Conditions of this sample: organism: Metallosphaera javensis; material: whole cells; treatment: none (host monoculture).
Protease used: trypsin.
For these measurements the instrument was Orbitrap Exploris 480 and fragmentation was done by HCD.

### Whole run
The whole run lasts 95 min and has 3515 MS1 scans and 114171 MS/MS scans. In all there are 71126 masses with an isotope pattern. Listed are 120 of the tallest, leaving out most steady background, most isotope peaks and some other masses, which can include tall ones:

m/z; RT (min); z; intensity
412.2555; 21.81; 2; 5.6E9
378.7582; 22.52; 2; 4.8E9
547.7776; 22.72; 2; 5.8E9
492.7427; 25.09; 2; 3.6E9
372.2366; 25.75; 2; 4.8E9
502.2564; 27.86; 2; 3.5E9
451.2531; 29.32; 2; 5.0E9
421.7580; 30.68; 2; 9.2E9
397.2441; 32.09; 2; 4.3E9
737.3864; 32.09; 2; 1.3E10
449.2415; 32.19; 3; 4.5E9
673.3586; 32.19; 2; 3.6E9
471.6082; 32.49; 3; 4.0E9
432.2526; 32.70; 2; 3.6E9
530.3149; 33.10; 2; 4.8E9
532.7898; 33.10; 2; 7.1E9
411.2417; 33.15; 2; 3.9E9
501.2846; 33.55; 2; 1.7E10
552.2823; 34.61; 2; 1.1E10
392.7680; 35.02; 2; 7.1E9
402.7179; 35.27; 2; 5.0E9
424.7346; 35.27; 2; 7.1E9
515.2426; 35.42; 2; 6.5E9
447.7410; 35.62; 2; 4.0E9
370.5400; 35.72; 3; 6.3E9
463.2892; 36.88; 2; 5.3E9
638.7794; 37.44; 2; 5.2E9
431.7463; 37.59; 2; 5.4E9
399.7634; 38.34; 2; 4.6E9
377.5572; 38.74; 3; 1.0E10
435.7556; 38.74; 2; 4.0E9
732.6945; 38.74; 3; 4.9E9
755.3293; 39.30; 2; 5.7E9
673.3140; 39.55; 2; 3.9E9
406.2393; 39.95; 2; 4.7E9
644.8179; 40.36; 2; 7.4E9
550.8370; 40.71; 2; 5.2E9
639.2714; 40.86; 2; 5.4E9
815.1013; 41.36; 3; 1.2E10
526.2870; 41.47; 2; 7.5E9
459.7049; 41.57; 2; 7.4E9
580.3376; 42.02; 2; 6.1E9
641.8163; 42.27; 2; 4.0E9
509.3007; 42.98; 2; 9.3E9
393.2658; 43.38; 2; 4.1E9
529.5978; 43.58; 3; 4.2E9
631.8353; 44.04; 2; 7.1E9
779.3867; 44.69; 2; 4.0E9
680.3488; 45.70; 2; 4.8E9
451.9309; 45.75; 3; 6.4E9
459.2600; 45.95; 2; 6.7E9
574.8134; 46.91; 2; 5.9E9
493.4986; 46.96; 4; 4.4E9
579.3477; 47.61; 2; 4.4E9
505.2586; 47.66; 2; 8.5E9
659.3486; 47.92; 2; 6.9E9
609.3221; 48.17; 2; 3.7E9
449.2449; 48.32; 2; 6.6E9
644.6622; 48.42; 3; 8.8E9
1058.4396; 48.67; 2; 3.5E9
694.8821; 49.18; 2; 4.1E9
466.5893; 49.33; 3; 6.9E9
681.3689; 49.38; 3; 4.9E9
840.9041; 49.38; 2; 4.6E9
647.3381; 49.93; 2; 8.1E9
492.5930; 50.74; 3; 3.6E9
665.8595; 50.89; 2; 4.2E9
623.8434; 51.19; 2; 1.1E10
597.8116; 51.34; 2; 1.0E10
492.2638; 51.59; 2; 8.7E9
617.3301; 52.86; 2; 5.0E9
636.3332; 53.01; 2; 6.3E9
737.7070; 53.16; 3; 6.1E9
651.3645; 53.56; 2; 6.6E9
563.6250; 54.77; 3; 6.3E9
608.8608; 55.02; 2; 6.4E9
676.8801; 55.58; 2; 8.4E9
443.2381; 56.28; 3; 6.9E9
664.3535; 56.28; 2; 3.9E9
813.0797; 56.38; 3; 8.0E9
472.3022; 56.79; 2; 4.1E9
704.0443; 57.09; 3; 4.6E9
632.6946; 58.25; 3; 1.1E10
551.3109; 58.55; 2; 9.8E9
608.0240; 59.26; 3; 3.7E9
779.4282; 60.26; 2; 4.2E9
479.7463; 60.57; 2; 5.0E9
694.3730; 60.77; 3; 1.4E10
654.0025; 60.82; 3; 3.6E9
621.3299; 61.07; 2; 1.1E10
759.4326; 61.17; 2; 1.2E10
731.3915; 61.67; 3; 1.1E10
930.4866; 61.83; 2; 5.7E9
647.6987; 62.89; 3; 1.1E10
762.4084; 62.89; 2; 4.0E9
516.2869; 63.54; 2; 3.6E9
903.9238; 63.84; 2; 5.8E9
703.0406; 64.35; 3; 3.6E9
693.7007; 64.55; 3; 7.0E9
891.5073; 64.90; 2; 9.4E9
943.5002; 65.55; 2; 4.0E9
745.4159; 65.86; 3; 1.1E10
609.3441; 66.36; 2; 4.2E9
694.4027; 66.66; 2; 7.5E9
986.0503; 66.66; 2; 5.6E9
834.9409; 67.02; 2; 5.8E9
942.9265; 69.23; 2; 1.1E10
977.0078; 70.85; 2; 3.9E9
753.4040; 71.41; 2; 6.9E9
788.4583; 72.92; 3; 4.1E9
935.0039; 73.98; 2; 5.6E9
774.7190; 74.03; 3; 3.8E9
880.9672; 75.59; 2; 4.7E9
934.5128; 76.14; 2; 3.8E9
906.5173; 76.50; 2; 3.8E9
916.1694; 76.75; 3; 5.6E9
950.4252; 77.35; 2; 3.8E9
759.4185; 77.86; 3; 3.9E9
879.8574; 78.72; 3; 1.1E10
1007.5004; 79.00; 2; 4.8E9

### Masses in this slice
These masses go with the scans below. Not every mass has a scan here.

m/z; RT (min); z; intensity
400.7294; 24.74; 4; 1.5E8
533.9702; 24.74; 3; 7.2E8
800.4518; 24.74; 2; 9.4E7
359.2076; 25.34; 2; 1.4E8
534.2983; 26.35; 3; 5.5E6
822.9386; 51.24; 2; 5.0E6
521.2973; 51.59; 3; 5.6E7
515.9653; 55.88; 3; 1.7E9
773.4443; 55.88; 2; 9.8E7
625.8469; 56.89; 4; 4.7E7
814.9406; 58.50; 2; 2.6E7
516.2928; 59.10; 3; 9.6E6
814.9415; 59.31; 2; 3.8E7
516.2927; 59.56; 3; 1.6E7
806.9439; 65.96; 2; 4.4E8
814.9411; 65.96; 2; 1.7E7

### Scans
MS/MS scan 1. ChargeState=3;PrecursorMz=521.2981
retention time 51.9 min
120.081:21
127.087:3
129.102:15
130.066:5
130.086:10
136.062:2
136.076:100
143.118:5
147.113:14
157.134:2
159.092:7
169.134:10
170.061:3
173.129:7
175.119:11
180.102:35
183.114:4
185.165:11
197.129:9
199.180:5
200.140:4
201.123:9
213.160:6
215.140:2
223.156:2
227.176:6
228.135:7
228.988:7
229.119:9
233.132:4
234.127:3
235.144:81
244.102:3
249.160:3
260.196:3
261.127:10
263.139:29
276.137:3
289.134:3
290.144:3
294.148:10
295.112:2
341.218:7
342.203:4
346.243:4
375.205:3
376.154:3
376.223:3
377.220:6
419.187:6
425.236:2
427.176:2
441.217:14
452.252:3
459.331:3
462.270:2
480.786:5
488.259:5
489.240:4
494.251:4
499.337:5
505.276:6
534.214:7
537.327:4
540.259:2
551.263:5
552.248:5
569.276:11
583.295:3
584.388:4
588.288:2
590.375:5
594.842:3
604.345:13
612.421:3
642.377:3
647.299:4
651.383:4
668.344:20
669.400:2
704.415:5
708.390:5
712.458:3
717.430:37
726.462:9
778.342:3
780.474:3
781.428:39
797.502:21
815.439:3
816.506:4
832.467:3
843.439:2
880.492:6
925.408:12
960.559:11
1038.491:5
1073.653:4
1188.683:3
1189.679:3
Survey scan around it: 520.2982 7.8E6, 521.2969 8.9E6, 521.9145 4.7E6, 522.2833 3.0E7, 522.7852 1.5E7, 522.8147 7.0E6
Match: LM(ox)LDLYANIRPVK 0.99
Explained peaks:
mz,ion
147.113,y1
499.337,y4
612.421,y5
726.462,y6
797.502,y7
960.559,y8
480.786,y8^2
1073.653,y9
537.327,y9^2
1188.683,y10
594.842,y10^2
651.383,y11^2
261.127,b2
489.240,b4
708.390,b12^2
129.102,y1-18
130.086,y1-17
780.474,y7-17
642.377,y11-18^2
197.129,b2-64
233.132,a2
342.203,internal LDL
376.154,internal M(ox)LD
136.076,imm Y
1189.679,y10+i
Looks chimeric with: VGMTHIFMIDEDR, 3+, precursor 521.91. Ions: y1 175.119, y2 290.144, y3 419.187, y4 534.214, y5 647.299, y6 778.342, y7 925.408, y8 1038.491

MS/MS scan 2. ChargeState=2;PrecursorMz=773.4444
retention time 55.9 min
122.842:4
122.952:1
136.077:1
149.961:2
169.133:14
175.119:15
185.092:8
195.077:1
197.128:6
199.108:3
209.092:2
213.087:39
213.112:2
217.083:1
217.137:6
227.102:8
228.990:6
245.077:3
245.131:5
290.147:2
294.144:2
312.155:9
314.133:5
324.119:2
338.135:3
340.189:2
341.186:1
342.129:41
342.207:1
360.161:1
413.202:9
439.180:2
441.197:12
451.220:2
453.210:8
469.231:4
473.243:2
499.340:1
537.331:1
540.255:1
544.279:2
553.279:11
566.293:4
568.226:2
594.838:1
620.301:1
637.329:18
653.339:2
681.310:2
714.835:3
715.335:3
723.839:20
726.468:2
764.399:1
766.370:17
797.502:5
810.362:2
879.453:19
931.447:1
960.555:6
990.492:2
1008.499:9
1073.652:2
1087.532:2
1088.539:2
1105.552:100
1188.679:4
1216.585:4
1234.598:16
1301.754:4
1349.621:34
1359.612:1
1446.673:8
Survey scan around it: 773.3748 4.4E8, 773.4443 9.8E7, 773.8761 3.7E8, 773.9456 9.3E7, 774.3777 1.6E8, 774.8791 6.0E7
Against scan 1, the neutral mass is about 16.00 Da lighter. Recurring here: scan 1's y4, y6, y7, y8, y9, y9^2, y10 and y10^2. Moved by the same mass: that scan's b2 to 245.131, b4 to 473.243.
Match: LMLDLYANIRPVK 0.90
Explained peaks:
mz,ion
499.340,y4
726.468,y6
797.502,y7
960.555,y8
1073.652,y9
537.331,y9^2
1188.679,y10
594.838,y10^2
1301.754,y11
245.131,b2
473.243,b4
217.137,a2
136.077,imm Y
Looks chimeric with: VPDEPELEALYDR, 2+, precursor 773.37. Ions: y1 175.119, b2 197.128, y2 290.147, b3 312.155, b4 441.197, y3 453.210, y4 566.293, y5 637.329, y8 1008.499, y9 1105.552, y10 1234.598, y11 1349.621, y12 1446.673

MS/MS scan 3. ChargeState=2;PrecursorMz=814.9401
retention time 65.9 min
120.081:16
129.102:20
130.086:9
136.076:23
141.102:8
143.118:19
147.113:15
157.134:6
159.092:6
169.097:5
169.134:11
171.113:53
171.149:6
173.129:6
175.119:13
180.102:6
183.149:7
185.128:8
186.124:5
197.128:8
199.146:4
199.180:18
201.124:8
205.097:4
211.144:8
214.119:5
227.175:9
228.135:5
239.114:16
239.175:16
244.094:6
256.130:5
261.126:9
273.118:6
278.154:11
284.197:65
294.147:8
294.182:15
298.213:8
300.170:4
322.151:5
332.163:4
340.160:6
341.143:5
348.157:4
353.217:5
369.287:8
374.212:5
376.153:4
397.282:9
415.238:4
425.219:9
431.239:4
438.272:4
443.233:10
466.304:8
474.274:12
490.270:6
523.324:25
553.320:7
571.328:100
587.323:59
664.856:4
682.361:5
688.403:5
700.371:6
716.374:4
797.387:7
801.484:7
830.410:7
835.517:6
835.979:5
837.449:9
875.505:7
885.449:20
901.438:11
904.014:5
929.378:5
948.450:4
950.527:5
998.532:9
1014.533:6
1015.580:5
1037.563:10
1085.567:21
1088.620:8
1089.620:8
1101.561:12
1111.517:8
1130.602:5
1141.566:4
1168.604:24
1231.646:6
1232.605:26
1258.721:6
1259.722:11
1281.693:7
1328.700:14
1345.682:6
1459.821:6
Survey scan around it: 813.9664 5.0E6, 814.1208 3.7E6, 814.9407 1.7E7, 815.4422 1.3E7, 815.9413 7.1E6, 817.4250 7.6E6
Match: VALIM(ox)SLANEPPVMK 0.99
Explained peaks:
mz,ion
147.113,y1
278.154,y2
474.274,y4
571.328,y5
700.371,y6
885.449,y8
443.233,y8^2
998.532,y9
1085.567,y10
1232.605,y11
1345.682,y12
171.113,b2
284.197,b3
397.282,b4
129.102,y1-18
130.086,y1-17
261.126,y2-17
682.361,y6-18
797.387,y7-17
1168.604,y11-64
1281.693,y12-64
143.118,a2
369.287,a4
294.182,internal PPV
298.213,internal ALI
341.143,internal NEP
348.157,internal IM(ox)S
374.212,internal LIM(ox)
425.219,internal PPVM

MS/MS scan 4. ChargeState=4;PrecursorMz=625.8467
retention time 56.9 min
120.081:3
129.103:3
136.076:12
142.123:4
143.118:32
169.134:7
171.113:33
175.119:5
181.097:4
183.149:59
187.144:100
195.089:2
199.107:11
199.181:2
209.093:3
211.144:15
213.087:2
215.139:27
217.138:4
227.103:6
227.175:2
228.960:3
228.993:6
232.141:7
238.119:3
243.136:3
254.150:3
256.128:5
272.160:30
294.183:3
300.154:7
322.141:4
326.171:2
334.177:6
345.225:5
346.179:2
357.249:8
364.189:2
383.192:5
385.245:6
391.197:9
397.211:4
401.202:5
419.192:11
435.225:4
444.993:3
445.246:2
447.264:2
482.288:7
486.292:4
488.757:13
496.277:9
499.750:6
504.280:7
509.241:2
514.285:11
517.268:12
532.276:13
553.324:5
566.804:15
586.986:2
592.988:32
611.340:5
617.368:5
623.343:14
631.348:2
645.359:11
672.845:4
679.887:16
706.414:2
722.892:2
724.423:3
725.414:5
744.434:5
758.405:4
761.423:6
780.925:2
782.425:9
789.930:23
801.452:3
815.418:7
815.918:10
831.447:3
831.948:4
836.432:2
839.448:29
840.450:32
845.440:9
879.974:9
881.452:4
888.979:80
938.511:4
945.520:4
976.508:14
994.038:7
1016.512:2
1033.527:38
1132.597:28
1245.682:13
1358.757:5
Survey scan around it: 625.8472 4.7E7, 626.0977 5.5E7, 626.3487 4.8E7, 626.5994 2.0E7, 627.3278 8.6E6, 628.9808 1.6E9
Match: TIGLEPIPTGYLIVGHGGTAAHIGR 0.99
Explained peaks:
mz,ion
175.119,y1
232.141,y2
345.225,y3
482.288,y4
553.324,y5
782.425,y8
839.448,y9
976.508,y10
488.757,y10^2
326.171,y10^3
1033.527,y11
517.268,y11^2
1132.597,y12
566.804,y12^2
1245.682,y13
623.343,y13^2
1358.757,y14
679.887,y14^2
761.423,y15^2
789.930,y16^2
840.450,y17^2
888.979,y18^2
592.988,y18^3
945.520,y19^2
994.038,y20^2
215.139,b2
272.160,b3
385.245,b4
514.285,b5
611.340,b6
724.423,b7
1016.512,y11-17
780.925,y16-18^2
831.447,y17-18^2
831.948,y17-17^2
879.974,y18-18^2
254.150,b3-18
496.277,b5-18
706.414,b7-18
187.144,a2
357.249,a4
486.292,a5
143.118,internal IG-28
171.113,internal IG
181.097,internal PT-18
183.149,internal PI-28
195.089,internal GH
199.107,internal PT
199.181,internal LI-28
209.093,internal EP-18
211.144,internal PI
227.103,internal EP
227.175,internal LI
238.119,internal PTG-18
243.136,internal LE
256.128,internal PTG
300.154,internal GLE
322.141,internal TGY
334.177,internal GYL
397.211,internal GLEP
419.192,internal PTGY
435.225,internal TGYL
532.276,internal PTGYL
645.359,internal PTGYLI
136.076,imm Y

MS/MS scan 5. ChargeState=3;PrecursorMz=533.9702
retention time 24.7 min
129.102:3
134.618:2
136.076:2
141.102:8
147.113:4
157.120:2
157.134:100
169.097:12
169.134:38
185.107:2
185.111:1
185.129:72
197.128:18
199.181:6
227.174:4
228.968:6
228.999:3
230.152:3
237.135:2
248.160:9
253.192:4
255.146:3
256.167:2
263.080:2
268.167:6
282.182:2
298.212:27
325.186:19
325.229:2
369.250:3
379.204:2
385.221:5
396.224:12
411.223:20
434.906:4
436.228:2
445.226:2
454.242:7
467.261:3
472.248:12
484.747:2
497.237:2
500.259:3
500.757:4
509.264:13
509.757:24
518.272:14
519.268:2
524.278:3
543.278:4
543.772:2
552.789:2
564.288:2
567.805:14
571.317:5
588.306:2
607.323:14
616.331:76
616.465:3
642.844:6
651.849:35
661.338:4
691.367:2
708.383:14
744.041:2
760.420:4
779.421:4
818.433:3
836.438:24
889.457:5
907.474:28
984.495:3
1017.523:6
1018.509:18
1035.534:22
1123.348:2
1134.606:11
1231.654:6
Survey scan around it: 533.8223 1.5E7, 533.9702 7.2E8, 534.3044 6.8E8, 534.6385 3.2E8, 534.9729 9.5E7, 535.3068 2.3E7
Match: ALIAPVQAGAHVSHTK 0.99
Explained peaks:
mz,ion
147.113,y1
248.160,y2
385.221,y3
472.248,y4
571.317,y5
708.383,y6
779.421,y7
836.438,y8
907.474,y9
454.242,y9^2
1035.534,y10
518.272,y10^2
1134.606,y11
567.805,y11^2
1231.654,y12
616.331,y12^2
651.849,y13^2
185.129,b2
298.212,b3
369.250,b4
129.102,y1-18
230.152,y2-18
818.433,y8-18
889.457,y9-18
1017.523,y10-18
1018.509,y10-17
509.264,y10-18^2
509.757,y10-17^2
607.323,y12-18^2
642.844,y13-18^2
157.134,a2
141.102,internal AP-28
169.097,internal AP
169.134,internal PV-28
197.128,internal PV
199.181,internal LI-28
227.174,internal LI
237.135,internal HV
268.167,internal APV
282.182,internal IAP
325.186,internal PVQ
396.224,internal APVQ

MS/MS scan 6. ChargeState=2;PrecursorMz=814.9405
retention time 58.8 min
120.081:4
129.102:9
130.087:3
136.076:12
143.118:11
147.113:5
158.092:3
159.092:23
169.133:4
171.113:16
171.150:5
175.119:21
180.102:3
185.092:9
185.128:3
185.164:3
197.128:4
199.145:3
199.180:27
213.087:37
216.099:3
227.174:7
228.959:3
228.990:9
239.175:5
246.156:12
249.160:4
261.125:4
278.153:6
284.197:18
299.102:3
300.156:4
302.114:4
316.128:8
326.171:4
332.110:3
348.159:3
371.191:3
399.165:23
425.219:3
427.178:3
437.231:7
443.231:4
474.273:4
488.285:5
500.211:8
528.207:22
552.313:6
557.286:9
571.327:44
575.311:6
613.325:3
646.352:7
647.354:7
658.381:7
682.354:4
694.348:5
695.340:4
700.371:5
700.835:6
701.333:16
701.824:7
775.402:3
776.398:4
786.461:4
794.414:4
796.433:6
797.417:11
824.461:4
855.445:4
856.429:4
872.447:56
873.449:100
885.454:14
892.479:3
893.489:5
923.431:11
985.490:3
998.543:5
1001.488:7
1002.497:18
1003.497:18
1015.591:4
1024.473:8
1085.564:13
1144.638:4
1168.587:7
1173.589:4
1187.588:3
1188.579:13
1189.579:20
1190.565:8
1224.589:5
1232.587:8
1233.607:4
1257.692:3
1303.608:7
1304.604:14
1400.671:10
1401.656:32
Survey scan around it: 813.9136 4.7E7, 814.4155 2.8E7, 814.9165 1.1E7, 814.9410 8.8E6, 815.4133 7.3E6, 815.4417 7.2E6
The same precursor as scan 3, but 7 min earlier. Shared peaks include that scan's y2, y4, y5, y6, y8, y8^2, y9 and y10.
Match: VALIM(ox)SLANEPPVMK 0.99
Explained peaks:
mz,ion
147.113,y1
278.153,y2
474.273,y4
571.327,y5
700.371,y6
885.454,y8
443.231,y8^2
998.543,y9
1085.564,y10
171.113,b2
284.197,b3
129.102,y1-18
130.087,y1-17
261.125,y2-17
682.354,y6-18
143.118,a2

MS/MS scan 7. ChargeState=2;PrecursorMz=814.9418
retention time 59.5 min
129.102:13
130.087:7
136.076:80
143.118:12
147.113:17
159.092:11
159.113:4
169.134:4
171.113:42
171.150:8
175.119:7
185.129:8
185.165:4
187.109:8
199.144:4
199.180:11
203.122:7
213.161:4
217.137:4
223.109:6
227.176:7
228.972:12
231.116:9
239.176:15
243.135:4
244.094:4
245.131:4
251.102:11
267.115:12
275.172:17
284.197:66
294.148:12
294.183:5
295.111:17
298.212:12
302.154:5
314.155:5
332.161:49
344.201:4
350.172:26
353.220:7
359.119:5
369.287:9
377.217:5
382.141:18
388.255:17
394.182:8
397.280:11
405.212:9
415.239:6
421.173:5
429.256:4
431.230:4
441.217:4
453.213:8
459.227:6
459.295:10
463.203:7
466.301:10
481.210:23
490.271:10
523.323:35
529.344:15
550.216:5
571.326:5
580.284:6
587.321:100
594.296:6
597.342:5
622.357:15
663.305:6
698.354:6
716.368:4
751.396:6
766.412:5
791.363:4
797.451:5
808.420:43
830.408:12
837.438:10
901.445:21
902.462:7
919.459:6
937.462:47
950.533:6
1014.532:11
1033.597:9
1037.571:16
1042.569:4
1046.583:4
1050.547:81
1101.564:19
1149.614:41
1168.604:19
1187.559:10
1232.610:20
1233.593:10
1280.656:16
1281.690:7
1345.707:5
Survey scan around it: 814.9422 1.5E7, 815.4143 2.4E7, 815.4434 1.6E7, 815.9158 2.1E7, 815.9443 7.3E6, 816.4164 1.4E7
Same precursor as scan 6. A modification may sit on another residue here, which would move the fragments between the two sites. Recurring here: that scan's b2, b3 and y1.
Match: VALIMSLANEPPVM(ox)K 0.99
Explained peaks:
mz,ion
147.113,y1
294.148,y2
490.271,y4
587.321,y5
716.368,y6
830.408,y7
901.445,y8
1014.532,y9
1101.564,y10
1232.610,y11
171.113,b2
284.197,b3
397.280,b4
1042.569,b10
129.102,y1-18
130.087,y1-17
523.323,y5-64
698.354,y6-18
766.412,y7-64
950.533,y9-64
1037.571,y10-64
1168.604,y11-64
1281.690,y12-64
597.342,b6-18
143.118,a2
369.287,a4
294.183,internal PPV
298.212,internal ALI
429.256,internal ALIM
441.217,internal PPVM(ox)
Looks chimeric with: VSYMVIEGEYALGAK, 2+, precursor 815.41. Ions: b2 187.109, y3 275.172, b3 350.172, y4 388.255, y5 459.295, b4 481.210, b5 580.284, y6 622.357, y7 751.396, y8 808.420, y9 937.462, y10 1050.547, y11 1149.614, y12 1280.656

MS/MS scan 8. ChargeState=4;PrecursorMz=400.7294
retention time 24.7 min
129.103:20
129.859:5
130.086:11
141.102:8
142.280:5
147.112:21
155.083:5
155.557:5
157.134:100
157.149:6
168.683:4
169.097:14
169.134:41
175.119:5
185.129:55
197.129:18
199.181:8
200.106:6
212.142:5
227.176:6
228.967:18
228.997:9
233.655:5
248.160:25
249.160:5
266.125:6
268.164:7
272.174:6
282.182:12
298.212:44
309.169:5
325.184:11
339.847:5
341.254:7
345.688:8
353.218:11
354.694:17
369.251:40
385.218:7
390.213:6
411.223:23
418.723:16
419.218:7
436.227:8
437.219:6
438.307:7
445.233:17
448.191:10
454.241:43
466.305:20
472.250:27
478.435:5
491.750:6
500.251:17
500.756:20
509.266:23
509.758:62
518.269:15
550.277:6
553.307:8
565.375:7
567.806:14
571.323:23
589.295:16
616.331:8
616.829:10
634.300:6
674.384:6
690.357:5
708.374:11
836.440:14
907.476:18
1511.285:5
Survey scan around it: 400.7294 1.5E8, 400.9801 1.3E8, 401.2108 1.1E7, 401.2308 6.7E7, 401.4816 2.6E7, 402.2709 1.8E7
Same neutral mass as scan 5, at another charge and at about the same time. The peaks in common include scan 5's y5, y6, y8, y9, y9^2, y10^2, y11^2 and y12^2.
Match: ALIAPVQAGAHVSHTK 0.99
Explained peaks:
mz,ion
147.112,y1
248.160,y2
385.218,y3
472.250,y4
571.323,y5
708.374,y6
354.694,y6^2
390.213,y7^2
836.440,y8
418.723,y8^2
907.476,y9
454.241,y9^2
518.269,y10^2
567.806,y11^2
616.331,y12^2
411.223,y12^3
185.129,b2
298.212,b3
369.251,b4
466.305,b5
565.375,b6
129.103,y1-18
130.086,y1-17
553.307,y5-18
345.688,y6-18^2
445.233,y9-18^2
509.266,y10-18^2
509.758,y10-17^2
157.134,a2
341.254,a4
438.307,a5
141.102,internal AP-28
169.097,internal AP
169.134,internal PV-28
197.129,internal PV
199.181,internal LI-28
227.176,internal LI
266.125,internal GAH
282.182,internal IAP
616.829,y12^2+i

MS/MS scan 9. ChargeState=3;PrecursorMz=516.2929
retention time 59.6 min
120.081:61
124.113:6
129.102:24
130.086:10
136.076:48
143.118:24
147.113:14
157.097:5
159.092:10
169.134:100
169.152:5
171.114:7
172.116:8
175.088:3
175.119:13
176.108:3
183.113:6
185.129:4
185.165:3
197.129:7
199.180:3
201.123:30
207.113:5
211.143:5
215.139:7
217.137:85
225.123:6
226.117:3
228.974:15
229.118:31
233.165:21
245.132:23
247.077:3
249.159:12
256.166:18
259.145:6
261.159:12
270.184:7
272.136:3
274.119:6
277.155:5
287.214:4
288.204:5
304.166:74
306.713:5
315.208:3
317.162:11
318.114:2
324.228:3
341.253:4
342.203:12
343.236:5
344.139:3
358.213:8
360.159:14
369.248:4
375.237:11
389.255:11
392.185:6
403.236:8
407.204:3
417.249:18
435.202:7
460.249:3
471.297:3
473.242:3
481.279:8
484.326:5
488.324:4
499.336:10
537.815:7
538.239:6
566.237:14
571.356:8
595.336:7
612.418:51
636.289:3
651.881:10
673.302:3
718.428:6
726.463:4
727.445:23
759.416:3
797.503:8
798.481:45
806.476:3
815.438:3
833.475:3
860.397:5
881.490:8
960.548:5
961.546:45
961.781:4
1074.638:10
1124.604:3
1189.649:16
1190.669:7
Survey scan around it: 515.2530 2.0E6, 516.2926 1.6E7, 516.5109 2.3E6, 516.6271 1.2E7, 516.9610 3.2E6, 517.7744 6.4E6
Against scan 2, the neutral mass is about 0.98 Da heavier. The peaks in common include scan 2's b2, b4 and y4. Shifted by that mass, divided by the ion's charge: scan 2's y6 to 727.445, y7 to 798.481, y8 to 961.546, y9 to 1074.638, y9^2 to 537.815.
Match: LMLDLYAN(deam)IRPVK 0.99
Explained peaks:
mz,ion
147.113,y1
343.236,y3
499.336,y4
612.418,y5
306.713,y5^2
727.445,y6
798.481,y7
961.546,y8
481.279,y8^2
1074.638,y9
537.815,y9^2
1189.649,y10
595.336,y10^2
651.881,y11^2
245.132,b2
358.213,b3
473.242,b4
129.102,y1-18
130.086,y1-17
217.137,a2
342.203,internal LDL
360.159,internal MLD
136.076,imm Y

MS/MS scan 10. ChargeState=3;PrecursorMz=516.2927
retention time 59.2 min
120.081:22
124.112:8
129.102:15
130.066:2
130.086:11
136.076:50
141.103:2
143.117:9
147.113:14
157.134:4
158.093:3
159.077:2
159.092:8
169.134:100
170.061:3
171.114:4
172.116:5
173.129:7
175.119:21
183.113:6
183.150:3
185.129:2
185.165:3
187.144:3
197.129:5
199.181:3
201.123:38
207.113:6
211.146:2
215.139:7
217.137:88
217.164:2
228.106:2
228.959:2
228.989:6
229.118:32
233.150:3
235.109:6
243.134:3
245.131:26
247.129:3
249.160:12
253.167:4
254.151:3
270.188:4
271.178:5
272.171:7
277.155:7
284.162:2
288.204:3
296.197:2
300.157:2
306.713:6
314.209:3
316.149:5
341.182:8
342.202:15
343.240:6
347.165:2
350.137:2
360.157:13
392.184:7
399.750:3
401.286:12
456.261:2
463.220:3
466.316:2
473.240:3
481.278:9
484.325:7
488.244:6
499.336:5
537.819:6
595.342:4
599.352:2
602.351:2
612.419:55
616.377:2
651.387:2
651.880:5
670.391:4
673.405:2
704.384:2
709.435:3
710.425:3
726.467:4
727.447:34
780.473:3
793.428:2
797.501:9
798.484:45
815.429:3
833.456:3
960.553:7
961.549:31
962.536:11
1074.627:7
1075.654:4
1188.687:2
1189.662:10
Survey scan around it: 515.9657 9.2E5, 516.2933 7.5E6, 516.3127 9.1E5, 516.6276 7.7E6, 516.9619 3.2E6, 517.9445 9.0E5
The same precursor as scan 9 and at about the same time. The peaks in common include scan 9's y6, y7, y8, y8^2, y9, y9^2, y10 and y11^2.
Match: LMLDLYAN(deam)IRPVK 0.99
Explained peaks:
mz,ion
147.113,y1
343.240,y3
499.336,y4
612.419,y5
306.713,y5^2
727.447,y6
798.484,y7
399.750,y7^2
961.549,y8
481.278,y8^2
1074.627,y9
537.819,y9^2
1189.662,y10
651.880,y11^2
245.131,b2
473.240,b4
129.102,y1-18
130.086,y1-17
710.425,y6-17
217.137,a2
169.134,internal PV-28
197.129,internal PV
201.123,internal LD-28
207.113,internal YA-28
229.118,internal LD
235.109,internal YA
249.160,internal LY-28
277.155,internal LY
300.157,internal AN(deam)I
342.202,internal LDL
350.137,internal YAN(deam)
360.157,internal MLD
392.184,internal DLY
463.220,internal DLYA
466.316,internal IRPV
136.076,imm Y

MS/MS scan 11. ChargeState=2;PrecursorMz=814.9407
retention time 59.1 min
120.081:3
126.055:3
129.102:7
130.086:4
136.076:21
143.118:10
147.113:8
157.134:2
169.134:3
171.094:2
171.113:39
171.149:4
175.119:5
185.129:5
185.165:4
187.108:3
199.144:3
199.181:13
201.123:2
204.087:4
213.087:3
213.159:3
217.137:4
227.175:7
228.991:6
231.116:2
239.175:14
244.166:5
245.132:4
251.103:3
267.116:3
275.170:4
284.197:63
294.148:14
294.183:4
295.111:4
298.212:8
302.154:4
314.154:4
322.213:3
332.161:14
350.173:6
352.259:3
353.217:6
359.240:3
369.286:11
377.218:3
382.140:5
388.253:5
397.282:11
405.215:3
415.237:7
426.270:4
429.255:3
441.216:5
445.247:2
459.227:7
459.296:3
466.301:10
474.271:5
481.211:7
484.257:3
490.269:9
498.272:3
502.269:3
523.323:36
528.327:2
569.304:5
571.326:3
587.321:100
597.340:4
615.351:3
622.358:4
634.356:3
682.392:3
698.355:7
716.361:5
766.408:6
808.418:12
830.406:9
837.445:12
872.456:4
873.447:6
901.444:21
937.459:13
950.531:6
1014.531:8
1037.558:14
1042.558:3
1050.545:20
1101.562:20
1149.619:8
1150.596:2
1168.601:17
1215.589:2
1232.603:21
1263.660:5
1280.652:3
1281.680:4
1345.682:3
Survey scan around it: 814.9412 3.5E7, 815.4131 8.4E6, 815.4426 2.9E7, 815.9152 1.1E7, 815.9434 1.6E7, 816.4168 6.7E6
Same precursor as scan 6 and at about the same time. A modification may sit on another residue here, which would move the fragments between the two sites. Shared peaks include that scan's b2, b3 and y1.
Match: VALIMSLANEPPVM(ox)K 0.99
Explained peaks:
mz,ion
147.113,y1
294.148,y2
490.269,y4
587.321,y5
716.361,y6
830.406,y7
901.444,y8
1014.531,y9
1101.562,y10
1232.603,y11
1345.682,y12
171.113,b2
284.197,b3
397.282,b4
528.327,b5
615.351,b6
1042.558,b10
129.102,y1-18
130.086,y1-17
426.270,y4-64
523.323,y5-64
698.355,y6-18
766.408,y7-64
837.445,y8-64
950.531,y9-64
1037.558,y10-64
1168.601,y11-64
1281.680,y12-64
597.340,b6-18
143.118,a2
369.286,a4
157.134,internal AL-28
185.129,internal AL
199.181,internal LI-28
201.123,internal SL
217.137,internal IM-28
227.175,internal LI
245.132,internal IM
294.183,internal PPV
298.212,internal ALI
314.154,internal IMS-18
332.161,internal IMS
429.255,internal ALIM
441.216,internal PPVM(ox)
445.247,internal LIMS
Looks chimeric with: VSYMVIEGEYALGAK, 2+, precursor 815.41. Ions: b2 187.108, y3 275.170, b3 350.173, y4 388.253, y5 459.296, b4 481.211, y6 622.358, y8 808.418, y9 937.459, y10 1050.545, y11 1149.619, y12 1280.652

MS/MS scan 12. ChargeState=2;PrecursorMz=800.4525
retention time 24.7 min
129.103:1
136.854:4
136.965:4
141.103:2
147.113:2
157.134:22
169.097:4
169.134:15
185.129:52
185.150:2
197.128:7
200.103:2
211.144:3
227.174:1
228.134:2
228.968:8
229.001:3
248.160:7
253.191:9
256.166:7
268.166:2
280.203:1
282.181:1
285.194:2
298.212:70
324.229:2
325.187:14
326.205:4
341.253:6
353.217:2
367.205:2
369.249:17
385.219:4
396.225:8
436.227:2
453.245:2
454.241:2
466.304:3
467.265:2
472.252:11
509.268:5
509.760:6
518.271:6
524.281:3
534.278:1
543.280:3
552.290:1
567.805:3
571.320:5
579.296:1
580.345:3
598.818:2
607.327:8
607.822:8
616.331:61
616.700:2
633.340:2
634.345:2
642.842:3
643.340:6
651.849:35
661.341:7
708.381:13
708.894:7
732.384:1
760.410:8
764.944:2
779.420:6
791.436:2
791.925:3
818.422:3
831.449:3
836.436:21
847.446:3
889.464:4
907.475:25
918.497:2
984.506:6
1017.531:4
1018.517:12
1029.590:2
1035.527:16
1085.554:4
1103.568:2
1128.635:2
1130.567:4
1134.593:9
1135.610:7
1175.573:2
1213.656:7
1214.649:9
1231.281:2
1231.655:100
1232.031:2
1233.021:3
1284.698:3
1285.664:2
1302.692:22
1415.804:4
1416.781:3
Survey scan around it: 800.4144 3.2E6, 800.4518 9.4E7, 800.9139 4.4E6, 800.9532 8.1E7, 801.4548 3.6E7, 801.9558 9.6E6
The same neutral mass as scan 5, at another charge and at about the same time. The peaks in common include scan 5's y9^2, y10, y10^2, y11, y11^2, y12, y12^2 and y13^2.
Match: ALIAPVQAGAHVSHTK 0.99
Explained peaks:
mz,ion
147.113,y1
248.160,y2
385.219,y3
472.252,y4
571.320,y5
708.381,y6
779.420,y7
836.436,y8
907.475,y9
454.241,y9^2
1035.527,y10
518.271,y10^2
1134.593,y11
567.805,y11^2
1231.655,y12
616.331,y12^2
1302.692,y13
651.849,y13^2
185.129,b2
298.212,b3
369.249,b4
466.304,b5
1029.590,b11
129.103,y1-18
367.205,y3-18
818.422,y8-18
889.464,y9-18
1017.531,y10-18
509.268,y10-18^2
509.760,y10-17^2
607.327,y12-18^2
607.822,y12-17^2
1285.664,y13-17
642.842,y13-18^2
643.340,y13-17^2
280.203,b3-18
157.134,a2
341.253,a4
141.103,internal AP-28
169.097,internal AP
169.134,internal PV-28
197.128,internal PV
200.103,internal QA
227.174,internal LI
228.134,internal VQ
268.166,internal APV
282.181,internal IAP
325.187,internal PVQ
396.225,internal APVQ
453.245,internal PVQAG
524.281,internal PVQAGA

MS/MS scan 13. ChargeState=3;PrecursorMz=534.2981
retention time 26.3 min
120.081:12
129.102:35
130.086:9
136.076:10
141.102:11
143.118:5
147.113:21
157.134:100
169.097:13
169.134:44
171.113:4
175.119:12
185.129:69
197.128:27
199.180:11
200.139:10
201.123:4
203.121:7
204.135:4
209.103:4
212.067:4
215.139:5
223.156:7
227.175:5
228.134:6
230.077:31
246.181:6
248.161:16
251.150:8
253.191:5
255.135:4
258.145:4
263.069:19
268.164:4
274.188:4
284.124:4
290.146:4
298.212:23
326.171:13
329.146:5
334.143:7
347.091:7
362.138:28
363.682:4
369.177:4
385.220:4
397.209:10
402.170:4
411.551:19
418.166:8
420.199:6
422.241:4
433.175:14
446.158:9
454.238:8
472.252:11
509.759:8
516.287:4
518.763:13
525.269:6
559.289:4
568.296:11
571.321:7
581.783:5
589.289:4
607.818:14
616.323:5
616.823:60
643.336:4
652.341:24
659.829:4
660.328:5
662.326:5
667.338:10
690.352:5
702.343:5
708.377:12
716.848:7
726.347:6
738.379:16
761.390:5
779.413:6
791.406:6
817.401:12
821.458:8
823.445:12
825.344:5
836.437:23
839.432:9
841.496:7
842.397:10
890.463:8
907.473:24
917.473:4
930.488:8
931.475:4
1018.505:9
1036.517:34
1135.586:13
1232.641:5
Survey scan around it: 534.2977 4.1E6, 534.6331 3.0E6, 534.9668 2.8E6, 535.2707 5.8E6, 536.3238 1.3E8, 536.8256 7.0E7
Compared with scan 12, this peptide measures about 0.98 Da heavier. The peaks in common include scan 12's y3, y4, y5, y6, y7, y8, y9 and y9^2. Moved by the same mass, divided by the ion's charge: that scan's y10 to 1036.517, y10^2 to 518.763, y11 to 1135.586, y11^2 to 568.296, y12 to 1232.641.
Match: ALIAPVQ(deam)AGAHVSHTK 0.99
Explained peaks:
mz,ion
147.113,y1
248.161,y2
385.220,y3
472.252,y4
571.321,y5
708.377,y6
779.413,y7
836.437,y8
907.473,y9
454.238,y9^2
1036.517,y10
518.763,y10^2
1135.586,y11
568.296,y11^2
1232.641,y12
616.823,y12^2
652.341,y13^2
185.129,b2
298.212,b3
129.102,y1-18
130.086,y1-17
1018.505,y10-18
509.759,y10-18^2
559.289,y11-18^2
607.818,y12-18^2
643.336,y13-18^2
157.134,a2
141.102,internal AP-28
169.097,internal AP
169.134,internal PV-28
197.128,internal PV
199.180,internal LI-28
209.103,internal AH
227.175,internal LI
268.164,internal APV
326.171,internal PVQ(deam)
329.146,internal Q(deam)AGA
397.209,internal APVQ(deam)
525.269,internal PVQ(deam)AGA

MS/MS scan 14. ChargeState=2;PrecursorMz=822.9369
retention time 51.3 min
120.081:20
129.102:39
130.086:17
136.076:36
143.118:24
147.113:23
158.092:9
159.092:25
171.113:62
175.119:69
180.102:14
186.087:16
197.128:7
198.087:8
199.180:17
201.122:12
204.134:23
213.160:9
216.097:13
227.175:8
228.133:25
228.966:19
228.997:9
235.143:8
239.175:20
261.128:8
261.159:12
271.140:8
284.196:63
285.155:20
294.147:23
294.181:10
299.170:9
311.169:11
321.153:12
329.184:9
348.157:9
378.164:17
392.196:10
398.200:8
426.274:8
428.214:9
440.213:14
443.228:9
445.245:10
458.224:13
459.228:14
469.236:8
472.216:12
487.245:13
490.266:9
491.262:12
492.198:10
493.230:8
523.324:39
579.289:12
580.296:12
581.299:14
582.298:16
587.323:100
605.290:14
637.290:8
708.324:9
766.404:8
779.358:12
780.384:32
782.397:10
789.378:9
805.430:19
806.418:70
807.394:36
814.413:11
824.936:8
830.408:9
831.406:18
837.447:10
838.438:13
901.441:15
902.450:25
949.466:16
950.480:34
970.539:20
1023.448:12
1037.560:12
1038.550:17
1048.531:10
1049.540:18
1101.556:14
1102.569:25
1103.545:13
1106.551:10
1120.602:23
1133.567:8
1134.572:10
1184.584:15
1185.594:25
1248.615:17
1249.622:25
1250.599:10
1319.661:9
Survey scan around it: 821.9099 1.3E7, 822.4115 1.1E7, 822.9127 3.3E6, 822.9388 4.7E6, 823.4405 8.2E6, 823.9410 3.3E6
Against scan 7, the neutral mass is about 15.99 Da heavier. Recurring here: that scan's b3, y1, y2, y4, y5, y7, y8 and y10. Shifted by that mass: scan 7's y11 to 1248.615.
Match: VALIM(ox)SLANEPPVM(ox)K 0.99
Explained peaks:
mz,ion
147.113,y1
294.147,y2
490.266,y4
587.323,y5
830.408,y7
901.441,y8
1101.556,y10
1248.615,y11
171.113,b2
284.196,b3
129.102,y1-18
130.086,y1-17
426.274,y4-64
523.324,y5-64
766.404,y7-64
837.447,y8-64
1037.560,y10-64
143.118,a2
814.413,precursor-17^2
294.181,internal PPV
299.170,internal LAN
348.157,internal IM(ox)S
428.214,internal LANE
445.245,internal ALIM(ox)
1249.622,y11+i

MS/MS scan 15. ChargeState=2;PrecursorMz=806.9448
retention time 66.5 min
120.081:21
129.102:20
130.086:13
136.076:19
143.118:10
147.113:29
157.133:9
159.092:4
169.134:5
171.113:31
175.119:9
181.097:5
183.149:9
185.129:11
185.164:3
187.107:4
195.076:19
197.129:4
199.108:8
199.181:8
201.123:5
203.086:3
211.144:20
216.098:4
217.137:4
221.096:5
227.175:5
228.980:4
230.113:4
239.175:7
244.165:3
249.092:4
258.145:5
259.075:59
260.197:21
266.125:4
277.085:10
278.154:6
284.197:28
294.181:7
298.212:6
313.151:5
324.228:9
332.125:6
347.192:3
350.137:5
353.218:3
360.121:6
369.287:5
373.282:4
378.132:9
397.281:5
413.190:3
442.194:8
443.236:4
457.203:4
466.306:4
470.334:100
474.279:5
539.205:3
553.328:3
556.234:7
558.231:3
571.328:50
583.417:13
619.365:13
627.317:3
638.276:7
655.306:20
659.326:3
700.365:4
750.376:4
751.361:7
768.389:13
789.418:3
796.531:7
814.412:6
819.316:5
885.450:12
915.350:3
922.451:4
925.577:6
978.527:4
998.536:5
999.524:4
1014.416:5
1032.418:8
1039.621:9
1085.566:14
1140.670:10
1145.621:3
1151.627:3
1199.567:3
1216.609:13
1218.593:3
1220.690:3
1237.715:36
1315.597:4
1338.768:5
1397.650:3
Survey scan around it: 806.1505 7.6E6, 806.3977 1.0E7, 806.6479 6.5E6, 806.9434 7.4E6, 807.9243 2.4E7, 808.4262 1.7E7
Relative to scan 3, the neutral mass is about 15.99 Da lighter. Recurring here: that scan's y1, y2, y4, y5, y6, y8, y9 and y10. Moved by the same mass: that scan's y11 to 1216.609.
Match: VALIMSLANEPPVMK 0.99
Explained peaks:
mz,ion
147.113,y1
278.154,y2
474.279,y4
571.328,y5
700.365,y6
814.412,y7
885.450,y8
998.536,y9
1085.566,y10
1216.609,y11
171.113,b2
284.197,b3
397.281,b4
129.102,y1-18
130.086,y1-17
143.118,a2
369.287,a4
294.181,internal PPV
298.212,internal ALI

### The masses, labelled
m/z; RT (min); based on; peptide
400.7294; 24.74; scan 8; ALIAPVQAGAHVSHTK
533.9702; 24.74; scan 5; ALIAPVQAGAHVSHTK
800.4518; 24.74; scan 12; ALIAPVQAGAHVSHTK
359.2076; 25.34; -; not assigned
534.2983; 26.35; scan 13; ALIAPVQ(deam)AGAHVSHTK
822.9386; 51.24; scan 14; VALIM(ox)SLANEPPVM(ox)K
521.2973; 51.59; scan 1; LM(ox)LDLYANIRPVK
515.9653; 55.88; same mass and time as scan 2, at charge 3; LMLDLYANIRPVK
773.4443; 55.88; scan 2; LMLDLYANIRPVK
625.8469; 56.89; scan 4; TIGLEPIPTGYLIVGHGGTAAHIGR
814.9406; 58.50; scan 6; VALIM(ox)SLANEPPVMK
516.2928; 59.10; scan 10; LMLDLYAN(deam)IRPVK
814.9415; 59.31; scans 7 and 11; VALIMSLANEPPVM(ox)K
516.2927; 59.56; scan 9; LMLDLYAN(deam)IRPVK
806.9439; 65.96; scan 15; VALIMSLANEPPVMK
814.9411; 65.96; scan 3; VALIM(ox)SLANEPPVMK